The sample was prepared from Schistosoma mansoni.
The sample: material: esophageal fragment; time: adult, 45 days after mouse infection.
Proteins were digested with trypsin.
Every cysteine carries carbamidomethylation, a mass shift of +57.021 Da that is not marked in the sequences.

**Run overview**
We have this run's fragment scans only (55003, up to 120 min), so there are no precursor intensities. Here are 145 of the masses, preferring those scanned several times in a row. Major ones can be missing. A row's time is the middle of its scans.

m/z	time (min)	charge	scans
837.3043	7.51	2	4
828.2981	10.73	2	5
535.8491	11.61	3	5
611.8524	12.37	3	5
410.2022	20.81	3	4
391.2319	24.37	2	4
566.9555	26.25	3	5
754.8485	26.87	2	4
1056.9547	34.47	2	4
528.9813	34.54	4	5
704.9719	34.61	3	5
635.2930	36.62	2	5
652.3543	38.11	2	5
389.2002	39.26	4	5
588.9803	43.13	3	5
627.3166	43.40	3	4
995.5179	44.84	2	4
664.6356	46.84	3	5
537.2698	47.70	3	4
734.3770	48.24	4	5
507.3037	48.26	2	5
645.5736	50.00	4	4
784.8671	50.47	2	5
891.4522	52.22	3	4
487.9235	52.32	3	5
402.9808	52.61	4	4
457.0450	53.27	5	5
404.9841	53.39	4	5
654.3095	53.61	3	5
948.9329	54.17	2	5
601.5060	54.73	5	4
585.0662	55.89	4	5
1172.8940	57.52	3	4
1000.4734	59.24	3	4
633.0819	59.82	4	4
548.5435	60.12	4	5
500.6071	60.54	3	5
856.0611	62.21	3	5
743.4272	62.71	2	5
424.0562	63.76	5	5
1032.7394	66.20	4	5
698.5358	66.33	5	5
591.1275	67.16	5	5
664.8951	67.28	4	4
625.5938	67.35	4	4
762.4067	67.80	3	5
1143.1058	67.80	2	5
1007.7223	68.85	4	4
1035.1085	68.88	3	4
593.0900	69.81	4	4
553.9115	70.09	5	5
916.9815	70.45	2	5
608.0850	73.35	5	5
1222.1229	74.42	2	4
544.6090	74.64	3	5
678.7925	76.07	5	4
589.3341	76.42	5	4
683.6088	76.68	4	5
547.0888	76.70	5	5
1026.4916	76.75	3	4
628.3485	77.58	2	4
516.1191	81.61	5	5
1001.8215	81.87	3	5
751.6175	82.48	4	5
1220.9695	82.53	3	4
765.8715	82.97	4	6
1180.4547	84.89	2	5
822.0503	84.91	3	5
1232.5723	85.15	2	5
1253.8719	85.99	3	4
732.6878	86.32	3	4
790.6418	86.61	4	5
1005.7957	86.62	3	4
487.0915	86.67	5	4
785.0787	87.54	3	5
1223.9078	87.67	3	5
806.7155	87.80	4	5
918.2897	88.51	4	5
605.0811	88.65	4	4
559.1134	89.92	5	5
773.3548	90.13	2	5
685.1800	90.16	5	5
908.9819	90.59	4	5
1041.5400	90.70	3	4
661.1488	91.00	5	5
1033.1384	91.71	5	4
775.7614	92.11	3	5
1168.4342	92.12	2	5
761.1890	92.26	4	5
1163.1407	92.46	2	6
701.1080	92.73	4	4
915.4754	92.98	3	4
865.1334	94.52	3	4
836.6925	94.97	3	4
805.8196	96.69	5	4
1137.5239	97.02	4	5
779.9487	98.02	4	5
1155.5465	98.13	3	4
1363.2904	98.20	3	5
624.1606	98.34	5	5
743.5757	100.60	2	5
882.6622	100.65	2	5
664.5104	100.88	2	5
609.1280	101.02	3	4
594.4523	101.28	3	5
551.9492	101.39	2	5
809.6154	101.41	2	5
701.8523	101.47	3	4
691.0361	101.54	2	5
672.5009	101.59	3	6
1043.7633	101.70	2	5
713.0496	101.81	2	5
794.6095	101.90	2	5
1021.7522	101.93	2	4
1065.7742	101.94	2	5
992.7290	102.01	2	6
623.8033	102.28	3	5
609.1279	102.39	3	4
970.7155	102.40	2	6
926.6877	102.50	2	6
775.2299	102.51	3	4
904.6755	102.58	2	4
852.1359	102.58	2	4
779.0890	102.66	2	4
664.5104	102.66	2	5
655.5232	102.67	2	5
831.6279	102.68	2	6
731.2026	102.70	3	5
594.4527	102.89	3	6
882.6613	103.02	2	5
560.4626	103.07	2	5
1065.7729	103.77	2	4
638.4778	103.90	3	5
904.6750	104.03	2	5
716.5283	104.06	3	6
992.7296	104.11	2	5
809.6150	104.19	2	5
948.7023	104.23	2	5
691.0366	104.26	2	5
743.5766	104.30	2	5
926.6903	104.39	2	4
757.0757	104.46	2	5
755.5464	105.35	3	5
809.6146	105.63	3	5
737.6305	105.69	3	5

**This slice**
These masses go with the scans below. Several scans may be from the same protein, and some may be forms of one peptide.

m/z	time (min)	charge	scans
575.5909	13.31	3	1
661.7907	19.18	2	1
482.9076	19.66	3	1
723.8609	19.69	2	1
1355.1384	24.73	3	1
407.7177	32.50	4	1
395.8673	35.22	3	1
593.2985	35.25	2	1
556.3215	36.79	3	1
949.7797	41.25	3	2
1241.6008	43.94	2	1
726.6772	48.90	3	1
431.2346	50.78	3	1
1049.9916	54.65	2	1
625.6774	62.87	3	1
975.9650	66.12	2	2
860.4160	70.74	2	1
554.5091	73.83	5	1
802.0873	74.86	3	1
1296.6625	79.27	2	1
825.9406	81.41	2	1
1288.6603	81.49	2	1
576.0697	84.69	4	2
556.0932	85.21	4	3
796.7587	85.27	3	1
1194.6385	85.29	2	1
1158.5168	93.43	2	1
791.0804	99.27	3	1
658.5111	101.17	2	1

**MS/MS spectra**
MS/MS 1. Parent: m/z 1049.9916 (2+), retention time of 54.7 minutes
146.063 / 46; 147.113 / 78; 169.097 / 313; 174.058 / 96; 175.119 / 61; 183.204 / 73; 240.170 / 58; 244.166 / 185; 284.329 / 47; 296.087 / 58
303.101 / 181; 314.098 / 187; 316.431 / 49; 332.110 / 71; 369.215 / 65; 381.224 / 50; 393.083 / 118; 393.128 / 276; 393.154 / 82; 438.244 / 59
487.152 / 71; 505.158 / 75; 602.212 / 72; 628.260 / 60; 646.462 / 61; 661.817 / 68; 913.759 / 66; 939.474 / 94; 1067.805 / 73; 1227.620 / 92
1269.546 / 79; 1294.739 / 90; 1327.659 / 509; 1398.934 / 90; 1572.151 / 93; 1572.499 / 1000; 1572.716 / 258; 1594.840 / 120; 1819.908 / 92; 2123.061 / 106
Match: [Acetyl]-MESDPAVTSTVCEGVLHPK [0.99]
Protein: Rho GTPase-activating protein 68F (A0A5K4F9V7)
Assigned peaks:
ion	m/z
y1	147.11
y2	244.17
y3	381.22
y8	939.47
y12	1327.66
y15	1594.84
b1	174.06
b2	303.10
b4	505.16
b5	602.21
b4-H2O	487.15
a1	146.06
internal ESD-H2O	314.10
internal ESD	332.11
internal PAVT	369.22

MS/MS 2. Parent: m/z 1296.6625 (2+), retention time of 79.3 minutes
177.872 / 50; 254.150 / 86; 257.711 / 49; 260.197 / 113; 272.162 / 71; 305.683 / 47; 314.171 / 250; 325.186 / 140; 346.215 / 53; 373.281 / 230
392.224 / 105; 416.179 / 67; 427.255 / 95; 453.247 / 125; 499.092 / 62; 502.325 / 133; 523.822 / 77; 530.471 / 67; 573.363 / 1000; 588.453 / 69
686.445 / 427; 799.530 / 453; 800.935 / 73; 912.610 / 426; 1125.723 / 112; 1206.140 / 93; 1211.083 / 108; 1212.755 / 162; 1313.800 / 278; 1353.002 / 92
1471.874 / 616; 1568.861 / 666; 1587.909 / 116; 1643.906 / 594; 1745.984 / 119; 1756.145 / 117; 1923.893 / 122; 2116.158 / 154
Match: VATAQDDM[Oxidation]TGDGTTSNVLLIAELLK [0.99]
Protein: Putative chaperonin containing t-complex protein 1, zeta subunit, tcpz (G4V5L4)
Assigned peaks:
ion	m/z
y2	260.20
y3	373.28
y4	502.33
y5	573.36
y6	686.45
y7	799.53
y8	912.61
y10	1125.72
y11	1212.76
y12	1313.80
y14	1471.87
y16	1643.91
b3	272.16
b3-H2O	254.15
b4-H2O	325.19
b5-H2O	453.25
internal IAE	314.17
internal TAQD	416.18
internal LIAE	427.26

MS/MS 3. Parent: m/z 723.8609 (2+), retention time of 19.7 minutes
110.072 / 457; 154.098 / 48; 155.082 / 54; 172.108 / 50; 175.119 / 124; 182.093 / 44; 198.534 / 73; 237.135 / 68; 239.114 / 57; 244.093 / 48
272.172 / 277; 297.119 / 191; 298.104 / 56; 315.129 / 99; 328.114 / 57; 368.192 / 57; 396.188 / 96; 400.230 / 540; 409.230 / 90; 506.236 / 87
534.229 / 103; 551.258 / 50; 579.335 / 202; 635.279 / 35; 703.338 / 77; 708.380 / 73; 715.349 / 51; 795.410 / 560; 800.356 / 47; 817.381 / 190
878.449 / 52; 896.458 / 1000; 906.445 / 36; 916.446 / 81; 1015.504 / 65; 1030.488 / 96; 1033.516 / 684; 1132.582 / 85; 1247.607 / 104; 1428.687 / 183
Match: QADVHTSEGLHPR [0.99]
Protein: Putative chaperonin containing t-complex protein 1, zeta subunit, tcpz (G4V5L4)
Assigned peaks:
ion	m/z
y1	175.12
y2	272.17
y3	409.23
y5	579.34
y6	708.38
y7	795.41
y8	896.46
y9	1033.52
y10	1132.58
y11	1247.61
b3	315.13
b5	551.26
y8-H2O	878.45
y9-H2O	1015.50
b2-H2O	182.09
b3-H2O	297.12
b3-NH3	298.10
b4-H2O	396.19
b5-NH3	534.23
b6-NH3	635.28
a2	172.11
precursor-NH3²⁺	715.35
internal VH	237.14
internal HT	239.11
immonium H	110.07
Probable second peptide in the scan: QDTANVNSTDPQR/2 at m/z 723.34, with b2 244.09, y3 400.23, y6 703.34, y7 817.38, y8 916.45, y9 1030.49

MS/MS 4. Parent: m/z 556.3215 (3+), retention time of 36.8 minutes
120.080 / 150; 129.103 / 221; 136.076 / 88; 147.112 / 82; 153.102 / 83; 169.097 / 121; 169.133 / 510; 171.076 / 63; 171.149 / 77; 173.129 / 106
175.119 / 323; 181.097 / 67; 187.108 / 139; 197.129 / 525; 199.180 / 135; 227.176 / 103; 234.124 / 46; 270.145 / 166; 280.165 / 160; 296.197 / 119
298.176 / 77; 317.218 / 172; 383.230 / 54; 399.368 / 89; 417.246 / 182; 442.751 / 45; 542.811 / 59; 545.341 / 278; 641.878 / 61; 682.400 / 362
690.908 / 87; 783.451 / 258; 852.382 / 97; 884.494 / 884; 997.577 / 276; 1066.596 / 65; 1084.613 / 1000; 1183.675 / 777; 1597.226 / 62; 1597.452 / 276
Match: no confident match

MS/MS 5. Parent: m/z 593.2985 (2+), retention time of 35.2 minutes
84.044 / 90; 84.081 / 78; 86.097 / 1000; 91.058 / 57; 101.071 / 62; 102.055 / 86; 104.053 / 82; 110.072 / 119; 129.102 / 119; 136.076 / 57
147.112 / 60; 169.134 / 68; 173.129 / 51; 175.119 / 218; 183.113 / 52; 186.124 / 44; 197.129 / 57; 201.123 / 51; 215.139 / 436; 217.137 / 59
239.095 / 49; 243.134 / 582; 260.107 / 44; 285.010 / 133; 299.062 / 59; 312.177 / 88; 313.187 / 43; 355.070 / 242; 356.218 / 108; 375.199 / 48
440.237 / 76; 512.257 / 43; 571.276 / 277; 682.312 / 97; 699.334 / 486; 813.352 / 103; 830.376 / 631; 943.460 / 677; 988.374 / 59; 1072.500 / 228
Match: IELMQMQHR [0.99]
Protein: Putative chaperonin containing t-complex protein 1, zeta subunit, tcpz (G4V5L4)
Assigned peaks:
ion	m/z
y1	175.12
y2	312.18
y3	440.24
y4	571.28
y5	699.33
y6	830.38
y7	943.46
y8	1072.50
b2	243.13
b3	356.22
y5-NH3	682.31
y6-NH3	813.35
a2	215.14
internal MQ	260.11
immonium E-H2O	84.04
immonium L/I	86.10
immonium Q	101.07
immonium E	102.06
immonium M	104.05
immonium H	110.07

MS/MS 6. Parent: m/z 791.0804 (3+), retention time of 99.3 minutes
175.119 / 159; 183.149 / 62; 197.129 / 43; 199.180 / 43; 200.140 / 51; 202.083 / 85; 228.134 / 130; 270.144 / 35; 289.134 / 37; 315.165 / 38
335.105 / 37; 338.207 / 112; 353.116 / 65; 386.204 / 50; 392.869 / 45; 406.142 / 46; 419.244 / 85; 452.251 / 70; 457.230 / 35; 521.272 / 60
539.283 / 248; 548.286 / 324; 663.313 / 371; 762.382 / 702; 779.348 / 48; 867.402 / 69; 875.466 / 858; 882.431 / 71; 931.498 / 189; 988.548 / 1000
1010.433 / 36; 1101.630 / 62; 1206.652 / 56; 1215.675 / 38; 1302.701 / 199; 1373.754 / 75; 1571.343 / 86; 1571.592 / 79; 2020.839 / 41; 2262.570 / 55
Match: [Gln->pyro-Glu]-QIINSCSVIASNILLVDEIMR [0.99]
Protein: Putative chaperonin containing t-complex protein 1, zeta subunit, tcpz (G4V5L4)
Assigned peaks:
ion	m/z
y1	175.12
y3	419.24
y4	548.29
y5	663.31
y6	762.38
y7	875.47
y8	988.55
y9	1101.63
y10	1215.68
y11	1302.70
y12	1373.75
b3	338.21
b4	452.25
b5	539.28
y2-NH3	289.13
b5-H2O	521.27
b8-H2O	867.40
a2	197.13
internal IN-CO	200.14
internal NS	202.08
internal IN	228.13
internal INS	315.17
internal SCS	335.11
internal IASN	386.20
internal LVDE	457.23

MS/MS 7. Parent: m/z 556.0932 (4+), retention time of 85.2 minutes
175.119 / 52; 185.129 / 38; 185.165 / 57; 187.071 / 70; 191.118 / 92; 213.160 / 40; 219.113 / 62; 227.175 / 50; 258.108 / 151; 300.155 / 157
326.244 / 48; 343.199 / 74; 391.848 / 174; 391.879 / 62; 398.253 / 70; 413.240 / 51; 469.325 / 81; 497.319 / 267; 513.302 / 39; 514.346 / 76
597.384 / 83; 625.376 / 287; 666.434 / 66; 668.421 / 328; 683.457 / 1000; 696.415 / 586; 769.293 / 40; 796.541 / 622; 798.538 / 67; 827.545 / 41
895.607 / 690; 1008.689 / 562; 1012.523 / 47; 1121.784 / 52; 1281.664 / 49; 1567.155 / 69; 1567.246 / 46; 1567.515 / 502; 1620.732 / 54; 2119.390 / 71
Match: ARLGVQAFADALLVIPKVLAR [0.99]
Protein: Putative chaperonin containing t-complex protein 1, zeta subunit, tcpz (G4V5L4)
Assigned peaks:
ion	m/z
y1	175.12
y6	683.46
y7	796.54
y8	895.61
y9	1008.69
y10	1121.78
b4	398.25
b5	497.32
b6	625.38
b7	696.42
y6-NH3	666.43
b4-NH3²⁺	191.12
b8-H2O²⁺	413.24
b10-NH3	1012.52
a5	469.33
a6	597.38
a7	668.42
internal AL	185.13
internal LV-CO	185.17
internal AD	187.07
internal LV	213.16
internal AF	219.11
internal LL	227.18
internal ADA	258.11
internal DAL	300.16
internal LLV	326.24

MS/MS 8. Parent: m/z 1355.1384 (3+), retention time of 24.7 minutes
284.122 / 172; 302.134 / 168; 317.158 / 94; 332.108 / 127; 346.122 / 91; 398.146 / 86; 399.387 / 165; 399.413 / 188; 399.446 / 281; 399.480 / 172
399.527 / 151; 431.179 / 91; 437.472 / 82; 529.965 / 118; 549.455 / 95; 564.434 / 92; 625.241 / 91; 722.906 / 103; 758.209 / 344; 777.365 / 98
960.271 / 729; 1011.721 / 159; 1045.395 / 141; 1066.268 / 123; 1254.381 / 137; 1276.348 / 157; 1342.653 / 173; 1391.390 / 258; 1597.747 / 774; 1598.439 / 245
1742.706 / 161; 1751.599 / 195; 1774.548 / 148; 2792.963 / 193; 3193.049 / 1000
Match: VSDETECESESETEDNKEESDKDDNSDSDNEDDED + a sodium ion in place of a proton (+21.982 Da) (site open) [0.40]
Protein: Clumping factor A (Fibrinogen-binding protein A) (Fibrinogen receptor A), putative (G4LX87), if the peptide is right
Assigned peaks:
ion	m/z
y6	758.21
y8	960.27
y11	1276.35
y12	1391.39
b3	302.13
b4	431.18
y24-H2O	2792.96
b3-H2O	284.12
internal SDE	332.11
internal DET	346.12

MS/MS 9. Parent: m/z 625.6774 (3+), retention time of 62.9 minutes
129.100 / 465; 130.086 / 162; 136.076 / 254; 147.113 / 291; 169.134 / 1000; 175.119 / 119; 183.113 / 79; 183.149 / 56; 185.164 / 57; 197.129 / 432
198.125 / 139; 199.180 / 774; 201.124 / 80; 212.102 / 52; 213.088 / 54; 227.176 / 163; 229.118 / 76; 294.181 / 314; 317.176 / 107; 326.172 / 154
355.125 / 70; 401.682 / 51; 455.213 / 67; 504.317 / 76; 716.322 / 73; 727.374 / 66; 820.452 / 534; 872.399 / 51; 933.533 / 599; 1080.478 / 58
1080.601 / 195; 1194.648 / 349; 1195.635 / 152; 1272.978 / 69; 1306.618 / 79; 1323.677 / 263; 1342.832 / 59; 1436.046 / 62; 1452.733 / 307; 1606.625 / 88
Match: LIPVEENFLCRPIFK [0.99]
Protein: Putative calbindin-32 (G4VK91)
Assigned peaks:
ion	m/z
y1	147.11
y2	294.18
y4	504.32
y6	820.45
y7	933.53
y8	1080.60
y9	1194.65
y10	1323.68
y11	1452.73
b2	227.18
y1-H2O	129.10
y1-NH3	130.09
a2	199.18
internal PV-CO	169.13
internal PV	197.13
internal VE-CO	201.12
internal VE	229.12
internal PVE	326.17
internal PVEE	455.21
internal PVEENF	716.32

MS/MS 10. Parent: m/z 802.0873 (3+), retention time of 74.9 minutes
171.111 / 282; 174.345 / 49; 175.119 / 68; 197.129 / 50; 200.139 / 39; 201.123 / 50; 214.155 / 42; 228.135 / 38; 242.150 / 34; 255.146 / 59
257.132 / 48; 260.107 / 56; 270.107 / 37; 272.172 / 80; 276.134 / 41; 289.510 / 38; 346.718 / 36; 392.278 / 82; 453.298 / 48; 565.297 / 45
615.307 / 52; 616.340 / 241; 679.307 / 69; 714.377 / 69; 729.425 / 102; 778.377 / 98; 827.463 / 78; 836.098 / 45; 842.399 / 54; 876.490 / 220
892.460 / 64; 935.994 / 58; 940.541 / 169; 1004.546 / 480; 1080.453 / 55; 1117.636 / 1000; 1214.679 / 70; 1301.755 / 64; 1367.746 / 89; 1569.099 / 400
Match: QIINSCSVIASNILLVDEIM[Oxidation]R [0.90]
Protein: Putative chaperonin containing t-complex protein 1, zeta subunit, tcpz (G4V5L4)
Assigned peaks:
ion	m/z
y1	175.12
y5	679.31
y6	778.38
y8	1004.55
y9	1117.64
y10²⁺	616.34
b2	242.15
y5-CH4SO	615.31
y6-CH4SO	714.38
y7-CH4SO	827.46
y8-CH4SO	940.54
a2	214.16
internal IN-CO	200.14
internal IN	228.14

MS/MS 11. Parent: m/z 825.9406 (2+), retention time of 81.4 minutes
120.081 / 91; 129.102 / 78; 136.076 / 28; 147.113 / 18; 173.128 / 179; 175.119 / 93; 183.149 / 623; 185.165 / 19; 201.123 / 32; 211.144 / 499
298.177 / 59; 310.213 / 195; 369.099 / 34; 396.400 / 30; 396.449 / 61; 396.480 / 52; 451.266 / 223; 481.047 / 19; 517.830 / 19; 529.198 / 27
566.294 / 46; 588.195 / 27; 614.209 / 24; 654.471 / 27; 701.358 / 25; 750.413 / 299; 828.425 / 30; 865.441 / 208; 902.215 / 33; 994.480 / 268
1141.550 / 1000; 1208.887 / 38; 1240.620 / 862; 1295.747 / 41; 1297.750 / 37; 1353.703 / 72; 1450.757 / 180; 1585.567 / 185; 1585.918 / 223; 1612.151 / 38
Match: SIPIVFEDAIDYLR [0.99]
Protein: Rho GTPase-activating protein 68F (A0A5K4F9V7)
Assigned peaks:
ion	m/z
y1	175.12
y3	451.27
y4	566.29
y6	750.41
y7	865.44
y8	994.48
y9	1141.55
y10	1240.62
y11	1353.70
y12	1450.76
b2	201.12
b3	298.18
a2	173.13
internal IP-CO	183.15
internal IP	211.14
internal PIV	310.21
immonium F	120.08
immonium Y	136.08

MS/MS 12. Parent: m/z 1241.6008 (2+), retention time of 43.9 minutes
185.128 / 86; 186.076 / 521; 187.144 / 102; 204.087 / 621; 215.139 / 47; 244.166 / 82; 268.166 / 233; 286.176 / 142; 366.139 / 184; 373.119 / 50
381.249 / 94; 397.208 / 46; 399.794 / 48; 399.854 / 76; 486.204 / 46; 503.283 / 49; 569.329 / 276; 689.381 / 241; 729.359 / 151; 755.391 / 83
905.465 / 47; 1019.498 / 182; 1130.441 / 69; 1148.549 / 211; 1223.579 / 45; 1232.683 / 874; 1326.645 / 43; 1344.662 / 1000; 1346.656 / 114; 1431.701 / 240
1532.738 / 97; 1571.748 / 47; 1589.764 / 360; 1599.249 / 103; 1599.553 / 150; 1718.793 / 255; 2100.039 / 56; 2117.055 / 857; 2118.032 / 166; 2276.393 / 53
Match: ALTIEGTSPVENTDSVQEVK plus O-linked sugar of composition HexNAc1Hex1 (+365.132 Da), site not determined [0.90]
Protein: Clumping factor A (Fibrinogen-binding protein A) (Fibrinogen receptor A), putative (G4LX87)
Assigned peaks:
ion	m/z
y4	503.28
y6	689.38
y8	905.47
y9	1019.50
y10	1148.55
y12	1344.66
y13	1431.70
y14	1532.74
y15	1589.76
y16	1718.79
b2	185.13
b3	286.18
y12-H2O	1326.65
y15-H2O	1571.75
b3-H2O	268.17
b4-H2O	381.25
b8-H2O	755.39
HexNAc-H2O	186.08
HexNAc	204.09
HexHexNAc	366.14
Y0	2117.06
internal LT-CO	187.14
internal LT	215.14

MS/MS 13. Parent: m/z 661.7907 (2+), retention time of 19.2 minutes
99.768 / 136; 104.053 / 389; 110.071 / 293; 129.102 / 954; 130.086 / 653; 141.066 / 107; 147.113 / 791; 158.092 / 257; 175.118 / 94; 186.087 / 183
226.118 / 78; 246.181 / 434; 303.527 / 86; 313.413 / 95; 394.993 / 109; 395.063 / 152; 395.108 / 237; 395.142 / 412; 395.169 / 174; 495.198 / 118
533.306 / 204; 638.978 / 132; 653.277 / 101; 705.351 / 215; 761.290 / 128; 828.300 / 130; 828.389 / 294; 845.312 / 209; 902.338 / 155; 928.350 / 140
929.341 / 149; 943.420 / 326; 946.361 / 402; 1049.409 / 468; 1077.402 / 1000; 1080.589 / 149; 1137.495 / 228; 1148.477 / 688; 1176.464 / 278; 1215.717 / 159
Match: NAGHDAQETMVK plus a sodium ion in place of a proton (+21.982 Da), site not determined [0.90]
Protein: Putative chaperonin containing t-complex protein 1, zeta subunit, tcpz (G4V5L4)
Assigned peaks:
ion	m/z
y1	147.11
y2	246.18
y7	828.39
y8	943.42
y10	1137.50
b2	186.09
b5	495.20
b8	845.31
b9	946.36
b10	1077.40
b11	1176.46
y1-H2O	129.10
y1-NH3	130.09
b9-H2O	928.35
b9-NH3	929.34
a2	158.09
a10	1049.41
a11	1148.48
precursor-NH3²⁺	653.28
immonium M	104.05
immonium H	110.07

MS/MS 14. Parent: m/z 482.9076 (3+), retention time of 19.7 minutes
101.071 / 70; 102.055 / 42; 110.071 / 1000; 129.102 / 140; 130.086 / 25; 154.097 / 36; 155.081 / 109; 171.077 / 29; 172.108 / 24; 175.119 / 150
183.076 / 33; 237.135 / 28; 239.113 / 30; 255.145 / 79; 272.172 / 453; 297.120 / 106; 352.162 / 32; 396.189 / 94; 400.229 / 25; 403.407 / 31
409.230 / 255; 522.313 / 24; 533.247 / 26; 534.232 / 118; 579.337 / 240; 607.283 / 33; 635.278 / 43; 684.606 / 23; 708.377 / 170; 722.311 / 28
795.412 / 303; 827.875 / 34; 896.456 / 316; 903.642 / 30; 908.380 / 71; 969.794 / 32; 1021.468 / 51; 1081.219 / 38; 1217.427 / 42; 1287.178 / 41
Same neutral mass as scan 3, in a different charge state and at about the same time. The peaks in common include that scan's y1, y2, y3, y5, y6, y7 and y8.
Match: QADVHTSEGLHPR [0.99]
Protein: Putative chaperonin containing t-complex protein 1, zeta subunit, tcpz (G4V5L4)
Assigned peaks:
ion	m/z
y1	175.12
y2	272.17
y3	409.23
y4	522.31
y5	579.34
y6	708.38
y7	795.41
y8	896.46
y2-NH3	255.15
b2-NH3	183.08
b3-H2O	297.12
b4-H2O	396.19
b5-H2O	533.25
b5-NH3	534.23
b6-NH3	635.28
b7-NH3	722.31
b9-NH3	908.38
b10-NH3	1021.47
a1	101.07
a2	172.11
internal VH	237.14
internal HT	239.11
internal DVH	352.16
immonium E	102.06
immonium H	110.07

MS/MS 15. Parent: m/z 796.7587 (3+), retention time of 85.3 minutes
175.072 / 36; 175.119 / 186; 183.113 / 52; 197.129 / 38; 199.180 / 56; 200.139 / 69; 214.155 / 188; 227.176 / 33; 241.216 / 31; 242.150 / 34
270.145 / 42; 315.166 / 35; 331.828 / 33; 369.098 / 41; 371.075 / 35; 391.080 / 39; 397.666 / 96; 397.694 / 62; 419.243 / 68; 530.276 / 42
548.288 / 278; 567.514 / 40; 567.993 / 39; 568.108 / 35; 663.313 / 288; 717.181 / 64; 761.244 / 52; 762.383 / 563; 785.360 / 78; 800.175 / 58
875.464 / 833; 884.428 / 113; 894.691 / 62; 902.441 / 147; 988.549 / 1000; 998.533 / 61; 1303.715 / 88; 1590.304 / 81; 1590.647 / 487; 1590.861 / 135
Against scan 10, the neutral mass is about 15.99 Da lighter. The peaks in common include that scan's b2 and y1. Moved by the same mass: scan 10's y5 to 663.31, y6 to 762.38, y8 to 988.55.
Match: QIINSCSVIASNILLVDEIMR [0.90]
Protein: Putative chaperonin containing t-complex protein 1, zeta subunit, tcpz (G4V5L4)
Assigned peaks:
ion	m/z
y1	175.12
y3	419.24
y4	548.29
y5	663.31
y6	762.38
y7	875.46
y8	988.55
b2	242.15
b8	902.44
y4-H2O	530.28
b7-H2O	785.36
b8-H2O	884.43
a2	214.16
internal II-CO	199.18
internal II	227.18
internal INS	315.17

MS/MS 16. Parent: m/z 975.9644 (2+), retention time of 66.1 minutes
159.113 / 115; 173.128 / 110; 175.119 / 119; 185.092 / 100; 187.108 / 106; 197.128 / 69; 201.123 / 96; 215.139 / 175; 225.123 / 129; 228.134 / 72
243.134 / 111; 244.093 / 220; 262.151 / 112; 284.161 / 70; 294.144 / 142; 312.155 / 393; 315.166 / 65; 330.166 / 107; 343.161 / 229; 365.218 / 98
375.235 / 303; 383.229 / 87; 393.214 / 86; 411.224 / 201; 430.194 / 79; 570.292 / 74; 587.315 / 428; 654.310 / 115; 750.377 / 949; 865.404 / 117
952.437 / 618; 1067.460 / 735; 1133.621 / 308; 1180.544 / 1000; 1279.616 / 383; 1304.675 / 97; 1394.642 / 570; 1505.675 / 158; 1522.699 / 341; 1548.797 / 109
Match: ELSVQDVIDSDYPDISR [0.99]
Protein: Rho GTPase-activating protein 68F (A0A5K4F9V7)
Assigned peaks:
ion	m/z
y1	175.12
y2	262.15
y3	375.24
y5	587.32
y6	750.38
y7	865.40
y8	952.44
y9	1067.46
y10	1180.54
y11	1279.62
y12	1394.64
y13	1522.70
b2	243.13
b3	330.17
y5-NH3	570.29
y13-NH3	1505.68
b2-H2O	225.12
b3-H2O	312.16
b4-H2O	411.22
b6-H2O	654.31
a2	215.14
internal SV-CO	159.11
internal LS-CO	173.13
internal SV	187.11
internal LS	201.12
internal VQ	228.13
internal QD	244.09
internal SVQ	315.17
internal VQD	343.16
internal SVQD	430.19

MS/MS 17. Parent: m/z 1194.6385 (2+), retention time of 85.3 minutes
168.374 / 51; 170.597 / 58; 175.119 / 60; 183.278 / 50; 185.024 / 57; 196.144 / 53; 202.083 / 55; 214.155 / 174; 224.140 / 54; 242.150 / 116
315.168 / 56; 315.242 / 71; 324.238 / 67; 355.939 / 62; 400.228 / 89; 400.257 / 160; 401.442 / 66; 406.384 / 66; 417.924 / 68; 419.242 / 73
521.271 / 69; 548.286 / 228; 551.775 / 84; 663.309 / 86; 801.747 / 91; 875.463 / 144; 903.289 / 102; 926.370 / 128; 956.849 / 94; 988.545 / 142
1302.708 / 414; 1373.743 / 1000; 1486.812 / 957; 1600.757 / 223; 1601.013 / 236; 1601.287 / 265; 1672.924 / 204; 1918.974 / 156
The same neutral mass as scan 15, in a different charge state and at about the same time. Recurring here: that scan's b2, y1, y3, y4, y5, y7 and y8.
Match: QIINSCSVIASNILLVDEIMR [0.99]
Protein: Putative chaperonin containing t-complex protein 1, zeta subunit, tcpz (G4V5L4)
Assigned peaks:
ion	m/z
y1	175.12
y3	419.24
y4	548.29
y5	663.31
y7	875.46
y8	988.55
y11	1302.71
y12	1373.74
y13	1486.81
y15	1672.92
b2	242.15
b2-H2O	224.14
a2	214.16
internal NS	202.08
internal INS	315.17

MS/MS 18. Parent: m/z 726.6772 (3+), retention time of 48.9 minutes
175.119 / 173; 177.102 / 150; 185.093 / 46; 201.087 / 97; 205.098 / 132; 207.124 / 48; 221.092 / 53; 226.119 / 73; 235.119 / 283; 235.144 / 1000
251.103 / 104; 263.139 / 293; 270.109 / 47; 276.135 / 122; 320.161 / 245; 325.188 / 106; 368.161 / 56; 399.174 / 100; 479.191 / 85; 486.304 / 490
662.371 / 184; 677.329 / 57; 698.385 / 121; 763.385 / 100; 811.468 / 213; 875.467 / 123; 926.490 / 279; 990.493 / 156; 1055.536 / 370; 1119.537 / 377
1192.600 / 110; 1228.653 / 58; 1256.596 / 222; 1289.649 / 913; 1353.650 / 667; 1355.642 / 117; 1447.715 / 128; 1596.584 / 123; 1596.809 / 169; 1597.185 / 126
Match: VYGFAESAPHEDIM[Oxidation]EPTLR [0.99]
Protein: Annexin (G4VI66)
Assigned peaks:
ion	m/z
y1	175.12
y4	486.30
y7	875.47
y8	990.49
y9	1119.54
y10	1256.60
y11	1353.65
y11²⁺	677.33
b2	263.14
b3	320.16
y6-CH4SO	698.39
y7-CH4SO	811.47
y8-CH4SO	926.49
y9-CH4SO	1055.54
y10-CH4SO	1192.60
y11-CH4SO	1289.65
y13-CH4SO	1447.72
a2	235.14
internal GF-CO	177.10
internal AE	201.09
internal GF	205.10
internal PH-CO	207.12
internal YG	221.09
internal PH	235.12
internal GFA	276.14
internal YGF	368.16
internal PHED	479.19

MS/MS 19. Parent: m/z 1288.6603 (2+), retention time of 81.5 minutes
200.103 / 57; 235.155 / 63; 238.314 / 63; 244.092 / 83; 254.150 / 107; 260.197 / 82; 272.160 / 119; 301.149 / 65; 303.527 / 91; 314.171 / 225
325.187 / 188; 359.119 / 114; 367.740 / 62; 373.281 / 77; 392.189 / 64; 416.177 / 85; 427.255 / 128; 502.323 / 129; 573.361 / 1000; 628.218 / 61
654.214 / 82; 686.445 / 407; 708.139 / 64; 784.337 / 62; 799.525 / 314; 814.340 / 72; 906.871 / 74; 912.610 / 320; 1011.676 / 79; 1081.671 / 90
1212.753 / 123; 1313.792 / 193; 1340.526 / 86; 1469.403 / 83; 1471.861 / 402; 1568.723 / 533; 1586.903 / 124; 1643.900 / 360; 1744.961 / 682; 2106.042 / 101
Compared with scan 2, this peptide measures about 16.00 Da lighter. Shared peaks include scan 2's y5, y6, y7, y8, y11, y12, y14 and y16.
Match: VATAQDDMTGDGTTSNVLLIAELLK [0.99]
Protein: Putative chaperonin containing t-complex protein 1, zeta subunit, tcpz (G4V5L4)
Assigned peaks:
ion	m/z
y2	260.20
y3	373.28
y4	502.32
y5	573.36
y6	686.45
y7	799.53
y8	912.61
y9	1011.68
y11	1212.75
y12	1313.79
y14	1471.86
y15	1586.90
y16	1643.90
y17	1744.96
y20	2106.04
b3	272.16
b3-H2O	254.15
b4-H2O	325.19
b8-H2O	814.34
internal AQ	200.10
internal QD	244.09
internal TAQ	301.15
internal IAE	314.17
internal QDD	359.12
internal TAQD	416.18
internal LIAE	427.26

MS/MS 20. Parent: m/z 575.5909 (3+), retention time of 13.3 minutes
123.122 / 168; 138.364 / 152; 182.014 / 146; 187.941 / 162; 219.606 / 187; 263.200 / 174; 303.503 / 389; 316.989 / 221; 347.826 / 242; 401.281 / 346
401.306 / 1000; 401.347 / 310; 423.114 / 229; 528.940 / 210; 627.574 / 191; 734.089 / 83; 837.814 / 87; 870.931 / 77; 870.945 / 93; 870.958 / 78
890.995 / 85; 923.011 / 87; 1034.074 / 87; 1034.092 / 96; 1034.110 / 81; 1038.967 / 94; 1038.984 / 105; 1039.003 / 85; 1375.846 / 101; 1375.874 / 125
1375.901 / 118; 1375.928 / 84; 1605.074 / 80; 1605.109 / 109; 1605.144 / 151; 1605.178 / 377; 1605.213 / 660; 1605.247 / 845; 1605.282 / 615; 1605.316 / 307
Match: not identified

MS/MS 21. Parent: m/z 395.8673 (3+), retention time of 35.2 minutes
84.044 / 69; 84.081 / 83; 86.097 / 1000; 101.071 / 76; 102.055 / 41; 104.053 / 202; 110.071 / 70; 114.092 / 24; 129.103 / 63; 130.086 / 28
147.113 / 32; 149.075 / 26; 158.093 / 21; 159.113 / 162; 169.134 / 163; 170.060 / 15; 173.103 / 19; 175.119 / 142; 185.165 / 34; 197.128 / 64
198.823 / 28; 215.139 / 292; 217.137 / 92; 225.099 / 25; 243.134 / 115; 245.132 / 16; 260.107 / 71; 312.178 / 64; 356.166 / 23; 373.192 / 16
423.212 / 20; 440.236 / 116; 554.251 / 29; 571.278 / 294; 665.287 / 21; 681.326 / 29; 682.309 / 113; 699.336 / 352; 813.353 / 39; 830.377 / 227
The same neutral mass as scan 5, in a different charge state and at about the same time. Recurring here: scan 5's b2, y1, y2, y3, y4, y5 and y6.
Match: IELMQMQHR [0.99]
Protein: Putative chaperonin containing t-complex protein 1, zeta subunit, tcpz (G4V5L4)
Assigned peaks:
ion	m/z
y1	175.12
y2	312.18
y3	440.24
y4	571.28
y5	699.34
y6	830.38
b2	243.13
y1-NH3	158.09
y3-NH3	423.21
y4-NH3	554.25
y5-NH3	682.31
y6-NH3	813.35
a2	215.14
internal LM-CO	217.14
internal LM	245.13
internal MQ	260.11
internal LMQ	373.19
immonium E-H2O	84.04
immonium L/I	86.10
immonium Q	101.07
immonium E	102.06
immonium M	104.05
immonium H	110.07

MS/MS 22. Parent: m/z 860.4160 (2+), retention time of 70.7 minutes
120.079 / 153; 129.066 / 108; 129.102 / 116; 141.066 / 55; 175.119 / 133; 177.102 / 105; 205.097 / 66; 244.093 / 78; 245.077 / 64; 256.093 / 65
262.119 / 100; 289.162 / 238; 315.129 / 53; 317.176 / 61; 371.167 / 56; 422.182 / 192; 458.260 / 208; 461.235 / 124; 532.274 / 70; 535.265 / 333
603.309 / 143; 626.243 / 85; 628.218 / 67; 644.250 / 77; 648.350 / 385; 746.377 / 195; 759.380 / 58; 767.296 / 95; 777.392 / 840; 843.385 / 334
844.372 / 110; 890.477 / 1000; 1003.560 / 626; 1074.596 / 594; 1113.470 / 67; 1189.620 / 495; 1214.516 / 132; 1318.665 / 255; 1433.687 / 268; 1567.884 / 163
Match: GAGTDEDALIEILCSR [0.99]
Protein: Annexin (G4VI66)
Assigned peaks:
ion	m/z
y1	175.12
y3	422.18
y4	535.27
y5	648.35
y6	777.39
y7	890.48
y8	1003.56
y9	1074.60
y10	1189.62
y11	1318.67
y12	1433.69
b2	129.07
y6-H2O	759.38
b7-H2O	628.22
internal DE	245.08

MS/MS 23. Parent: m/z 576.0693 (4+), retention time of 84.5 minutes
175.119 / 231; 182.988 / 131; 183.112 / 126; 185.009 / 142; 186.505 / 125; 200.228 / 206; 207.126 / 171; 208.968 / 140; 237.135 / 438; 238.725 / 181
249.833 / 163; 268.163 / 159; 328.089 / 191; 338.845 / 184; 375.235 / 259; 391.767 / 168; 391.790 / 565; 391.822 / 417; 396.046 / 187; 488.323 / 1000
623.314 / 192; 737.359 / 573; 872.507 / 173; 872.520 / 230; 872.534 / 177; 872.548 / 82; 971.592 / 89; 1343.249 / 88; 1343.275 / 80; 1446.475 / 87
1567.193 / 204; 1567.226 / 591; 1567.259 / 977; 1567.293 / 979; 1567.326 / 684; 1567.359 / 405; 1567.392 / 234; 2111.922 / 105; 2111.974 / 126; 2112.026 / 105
Match: VHSDLANLLTEHVVDAVLSIR [0.90]
Protein: Putative chaperonin containing t-complex protein 1, zeta subunit, tcpz (G4V5L4)
Assigned peaks:
ion	m/z
y1	175.12
y3	375.24
y4	488.32
y8	872.52
y9	971.59
b2	237.14
b6	623.31
b7	737.36

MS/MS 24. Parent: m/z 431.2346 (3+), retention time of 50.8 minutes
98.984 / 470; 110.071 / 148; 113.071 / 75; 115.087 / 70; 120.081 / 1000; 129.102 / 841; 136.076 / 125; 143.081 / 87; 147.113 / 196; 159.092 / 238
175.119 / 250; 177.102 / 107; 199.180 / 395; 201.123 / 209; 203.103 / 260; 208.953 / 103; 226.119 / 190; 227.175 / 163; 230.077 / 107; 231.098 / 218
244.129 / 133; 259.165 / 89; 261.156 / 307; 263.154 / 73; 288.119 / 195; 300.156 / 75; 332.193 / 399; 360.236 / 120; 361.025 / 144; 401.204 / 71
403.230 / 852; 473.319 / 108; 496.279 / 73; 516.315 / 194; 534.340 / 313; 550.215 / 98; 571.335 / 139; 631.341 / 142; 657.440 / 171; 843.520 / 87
Match: LITEGFDIAANK [0.99]
Protein: Putative chaperonin containing t-complex protein 1, zeta subunit, tcpz (G4V5L4)
Assigned peaks:
ion	m/z
y1	147.11
y2	261.16
y3	332.19
y4	403.23
y5	516.32
y6	631.34
b2	227.18
y1-H2O	129.10
y2-NH3	244.13
b5-H2O	496.28
a2	199.18
internal AA-CO	115.09
internal AA	143.08
internal TE-CO	203.10
internal TE	231.10
internal TEG	288.12
internal DIA	300.16
internal ITEG	401.20
immonium F	120.08

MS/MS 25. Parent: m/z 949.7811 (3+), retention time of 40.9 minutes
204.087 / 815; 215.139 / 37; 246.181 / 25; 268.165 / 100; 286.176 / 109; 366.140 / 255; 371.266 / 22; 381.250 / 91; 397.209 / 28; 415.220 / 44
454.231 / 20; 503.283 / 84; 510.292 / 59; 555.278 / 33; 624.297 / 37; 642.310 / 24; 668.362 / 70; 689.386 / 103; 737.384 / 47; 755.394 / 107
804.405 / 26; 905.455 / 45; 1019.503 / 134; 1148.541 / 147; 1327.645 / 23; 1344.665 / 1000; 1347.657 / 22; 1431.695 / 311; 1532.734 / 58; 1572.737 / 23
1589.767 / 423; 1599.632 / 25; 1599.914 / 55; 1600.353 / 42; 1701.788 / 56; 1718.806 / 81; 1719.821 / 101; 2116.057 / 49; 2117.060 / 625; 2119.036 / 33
Match: ALTIEGTSPVENTDSVQEVK with O-linked sugar of composition HexNAc2Hex2 (+730.264 Da) (unlocalised) [0.90]
Protein: Clumping factor A (Fibrinogen-binding protein A) (Fibrinogen receptor A), putative (G4LX87)
Assigned peaks:
ion	m/z
y2	246.18
y4	503.28
y6	689.39
y7	804.41
y8	905.46
y9	1019.50
y10	1148.54
y12	1344.67
y13	1431.70
y14	1532.73
y15	1589.77
y16	1718.81
b3	286.18
y12-NH3	1327.65
y15-NH3	1572.74
y16-NH3	1701.79
b3-H2O	268.17
b4-H2O	381.25
b5-H2O	510.29
b7-H2O	668.36
b8-H2O	755.39
HexNAc	204.09
HexHexNAc	366.14
Y0	2117.06
internal LT	215.14
y16 iso1	1719.82

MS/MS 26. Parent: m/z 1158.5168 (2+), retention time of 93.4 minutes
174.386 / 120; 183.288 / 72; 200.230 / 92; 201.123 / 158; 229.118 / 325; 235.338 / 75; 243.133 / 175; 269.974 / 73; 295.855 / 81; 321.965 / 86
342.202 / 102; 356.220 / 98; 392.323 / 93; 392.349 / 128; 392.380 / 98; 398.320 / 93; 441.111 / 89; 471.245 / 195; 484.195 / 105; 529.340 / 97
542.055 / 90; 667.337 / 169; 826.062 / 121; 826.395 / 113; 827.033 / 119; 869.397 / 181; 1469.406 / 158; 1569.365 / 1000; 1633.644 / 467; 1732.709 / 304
Match: DLLELVEEDFDESDLDYTR [0.90]
Protein: Putative calbindin-32 (G4VK91)
Assigned peaks:
ion	m/z
y5	667.34
y7	869.40
y13	1633.64
y14	1732.71
b2	229.12
b3	342.20
b4	471.25
a2	201.12
internal LLE	356.22

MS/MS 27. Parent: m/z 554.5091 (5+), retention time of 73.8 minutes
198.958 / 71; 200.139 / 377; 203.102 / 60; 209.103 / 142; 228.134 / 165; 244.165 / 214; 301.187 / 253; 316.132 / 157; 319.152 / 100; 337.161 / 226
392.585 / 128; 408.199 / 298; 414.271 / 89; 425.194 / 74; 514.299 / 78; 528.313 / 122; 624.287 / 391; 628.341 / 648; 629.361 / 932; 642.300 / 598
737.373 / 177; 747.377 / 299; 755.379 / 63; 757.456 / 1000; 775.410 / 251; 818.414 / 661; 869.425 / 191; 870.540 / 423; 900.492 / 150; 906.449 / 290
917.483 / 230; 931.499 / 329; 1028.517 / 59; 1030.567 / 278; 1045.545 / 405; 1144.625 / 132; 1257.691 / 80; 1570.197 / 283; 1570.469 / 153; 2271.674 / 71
Match: AQHAFSINLAAARGLYDVLKTNLGPK [0.90]
Protein: Putative chaperonin containing t-complex protein 1, zeta subunit, tcpz (G4V5L4)
Assigned peaks:
ion	m/z
y2	244.17
y3	301.19
y4	414.27
y5	528.31
y6	629.36
y7	757.46
y8	870.54
b3	337.16
b4	408.20
b6	642.30
b7	755.38
b8	869.43
b3-H2O	319.15
b6-H2O	624.29
b7-H2O	737.37
internal IN-CO	200.14
internal HA	209.10
internal IN	228.13

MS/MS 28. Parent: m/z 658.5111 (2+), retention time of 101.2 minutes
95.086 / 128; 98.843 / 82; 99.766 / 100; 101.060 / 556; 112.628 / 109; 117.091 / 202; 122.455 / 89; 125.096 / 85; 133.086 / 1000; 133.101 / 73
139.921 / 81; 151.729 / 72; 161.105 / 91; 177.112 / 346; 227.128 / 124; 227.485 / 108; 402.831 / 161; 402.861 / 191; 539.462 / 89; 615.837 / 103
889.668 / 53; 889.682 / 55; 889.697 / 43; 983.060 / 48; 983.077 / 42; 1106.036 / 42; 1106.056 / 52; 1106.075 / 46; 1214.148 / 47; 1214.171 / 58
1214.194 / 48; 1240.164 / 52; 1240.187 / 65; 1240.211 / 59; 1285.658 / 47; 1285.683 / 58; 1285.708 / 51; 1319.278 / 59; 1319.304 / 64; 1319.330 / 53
Match: no peptide assigned

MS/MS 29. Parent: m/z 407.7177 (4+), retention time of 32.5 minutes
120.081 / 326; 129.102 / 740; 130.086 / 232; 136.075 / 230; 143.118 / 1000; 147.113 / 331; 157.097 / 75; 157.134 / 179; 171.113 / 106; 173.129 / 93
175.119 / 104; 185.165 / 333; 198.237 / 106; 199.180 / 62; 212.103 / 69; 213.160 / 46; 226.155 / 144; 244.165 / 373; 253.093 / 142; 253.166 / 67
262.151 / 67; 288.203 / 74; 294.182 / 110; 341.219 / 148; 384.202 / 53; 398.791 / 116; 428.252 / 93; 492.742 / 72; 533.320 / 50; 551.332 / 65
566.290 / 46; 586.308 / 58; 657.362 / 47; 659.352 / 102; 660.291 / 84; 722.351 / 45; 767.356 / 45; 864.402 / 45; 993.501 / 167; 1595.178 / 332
Match: GLVLDHGGRHPNMPK [0.90]
Protein: Putative chaperonin containing t-complex protein 1, zeta subunit, tcpz (G4V5L4)
Assigned peaks:
ion	m/z
y1	147.11
y2	244.17
y9	993.50
b2	171.11
y1-H2O	129.10
y1-NH3	130.09
y2-H2O	226.16
a2	143.12

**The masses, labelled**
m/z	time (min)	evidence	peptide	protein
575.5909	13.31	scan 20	no label	-
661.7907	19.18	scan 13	NAGHDAQETMVK, carrying a sodium ion in place of a proton (+21.982 Da) at an undetermined site	Putative chaperonin containing t-complex protein 1, zeta subunit, tcpz (G4V5L4)
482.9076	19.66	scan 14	QADVHTSEGLHPR	Putative chaperonin containing t-complex protein 1, zeta subunit, tcpz (G4V5L4)
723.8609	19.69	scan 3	QADVHTSEGLHPR	Putative chaperonin containing t-complex protein 1, zeta subunit, tcpz (G4V5L4)
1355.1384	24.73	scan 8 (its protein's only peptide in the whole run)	VSDETECESESETEDNKEESDKDDNSDSDNEDDED, carrying a sodium ion in place of a proton (+21.982 Da) at an undetermined site (only a guess)	Clumping factor A (Fibrinogen-binding protein A) (Fibrinogen receptor A), putative (G4LX87), if the peptide is right (rests on one peptide)
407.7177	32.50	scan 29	GLVLDHGGRHPNMPK	Putative chaperonin containing t-complex protein 1, zeta subunit, tcpz (G4V5L4)
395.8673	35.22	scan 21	IELMQMQHR	Putative chaperonin containing t-complex protein 1, zeta subunit, tcpz (G4V5L4)
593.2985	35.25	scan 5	IELMQMQHR	Putative chaperonin containing t-complex protein 1, zeta subunit, tcpz (G4V5L4)
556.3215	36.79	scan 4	no label	-
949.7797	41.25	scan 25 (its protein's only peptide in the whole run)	ALTIEGTSPVENTDSVQEVK plus O-linked sugar of composition HexNAc2Hex2 (+730.264 Da), site not determined	Clumping factor A (Fibrinogen-binding protein A) (Fibrinogen receptor A), putative (G4LX87) (rests on one peptide)
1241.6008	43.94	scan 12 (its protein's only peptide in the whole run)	ALTIEGTSPVENTDSVQEVK + O-linked sugar of composition HexNAc1Hex1 (+365.132 Da) (site open)	Clumping factor A (Fibrinogen-binding protein A) (Fibrinogen receptor A), putative (G4LX87) (rests on one peptide)
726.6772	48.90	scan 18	VYGFAESAPHEDIM[Oxidation]EPTLR	Annexin (G4VI66)
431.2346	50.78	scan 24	LITEGFDIAANK	Putative chaperonin containing t-complex protein 1, zeta subunit, tcpz (G4V5L4)
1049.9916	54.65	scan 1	[Acetyl]-MESDPAVTSTVCEGVLHPK	Rho GTPase-activating protein 68F (A0A5K4F9V7)
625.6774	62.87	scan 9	LIPVEENFLCRPIFK	Putative calbindin-32 (G4VK91)
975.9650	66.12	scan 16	ELSVQDVIDSDYPDISR	Rho GTPase-activating protein 68F (A0A5K4F9V7)
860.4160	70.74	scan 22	GAGTDEDALIEILCSR	Annexin (G4VI66)
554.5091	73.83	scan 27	AQHAFSINLAAARGLYDVLKTNLGPK	Putative chaperonin containing t-complex protein 1, zeta subunit, tcpz (G4V5L4)
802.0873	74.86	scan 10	QIINSCSVIASNILLVDEIM[Oxidation]R	Putative chaperonin containing t-complex protein 1, zeta subunit, tcpz (G4V5L4)
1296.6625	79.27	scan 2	VATAQDDM[Oxidation]TGDGTTSNVLLIAELLK	Putative chaperonin containing t-complex protein 1, zeta subunit, tcpz (G4V5L4)
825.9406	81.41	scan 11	SIPIVFEDAIDYLR	Rho GTPase-activating protein 68F (A0A5K4F9V7)
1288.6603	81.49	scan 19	VATAQDDMTGDGTTSNVLLIAELLK	Putative chaperonin containing t-complex protein 1, zeta subunit, tcpz (G4V5L4)
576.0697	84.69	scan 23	VHSDLANLLTEHVVDAVLSIR	Putative chaperonin containing t-complex protein 1, zeta subunit, tcpz (G4V5L4)
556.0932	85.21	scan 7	ARLGVQAFADALLVIPKVLAR	Putative chaperonin containing t-complex protein 1, zeta subunit, tcpz (G4V5L4)
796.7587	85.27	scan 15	QIINSCSVIASNILLVDEIMR	Putative chaperonin containing t-complex protein 1, zeta subunit, tcpz (G4V5L4)
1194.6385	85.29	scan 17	QIINSCSVIASNILLVDEIMR	Putative chaperonin containing t-complex protein 1, zeta subunit, tcpz (G4V5L4)
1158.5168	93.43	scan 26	DLLELVEEDFDESDLDYTR	Putative calbindin-32 (G4VK91)
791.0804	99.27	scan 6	[Gln->pyro-Glu]-QIINSCSVIASNILLVDEIMR	Putative chaperonin containing t-complex protein 1, zeta subunit, tcpz (G4V5L4)
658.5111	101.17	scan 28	no label	-

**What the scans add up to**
- Scans 1, 11 and 16: 3 peptides of Rho GTPase-activating protein 68F (A0A5K4F9V7). These scans cover residues 1-19, 137-153 and 370-383 of its 545 residues.
- Scans 2, 3, 5, 6, 7, 10, 13, 14, 15, 17, 19, 21, 23, 24, 27 and 29: 10 peptides of Putative chaperonin containing t-complex protein 1, zeta subunit, tcpz (G4V5L4). These scans cover residues 16-41, 80-129, 163-183, 194-202, 212-226, 440-472 and 519-539 of its 547 residues.
- Scans 9 and 26: 2 peptides of Putative calbindin-32 (G4VK91). These scans cover residues 217-231 and 267-285 of its 365 residues.
- Scans 18 and 22: 2 peptides of Annexin (G4VI66). These scans cover residues 218-236 and 328-343 of its 545 residues.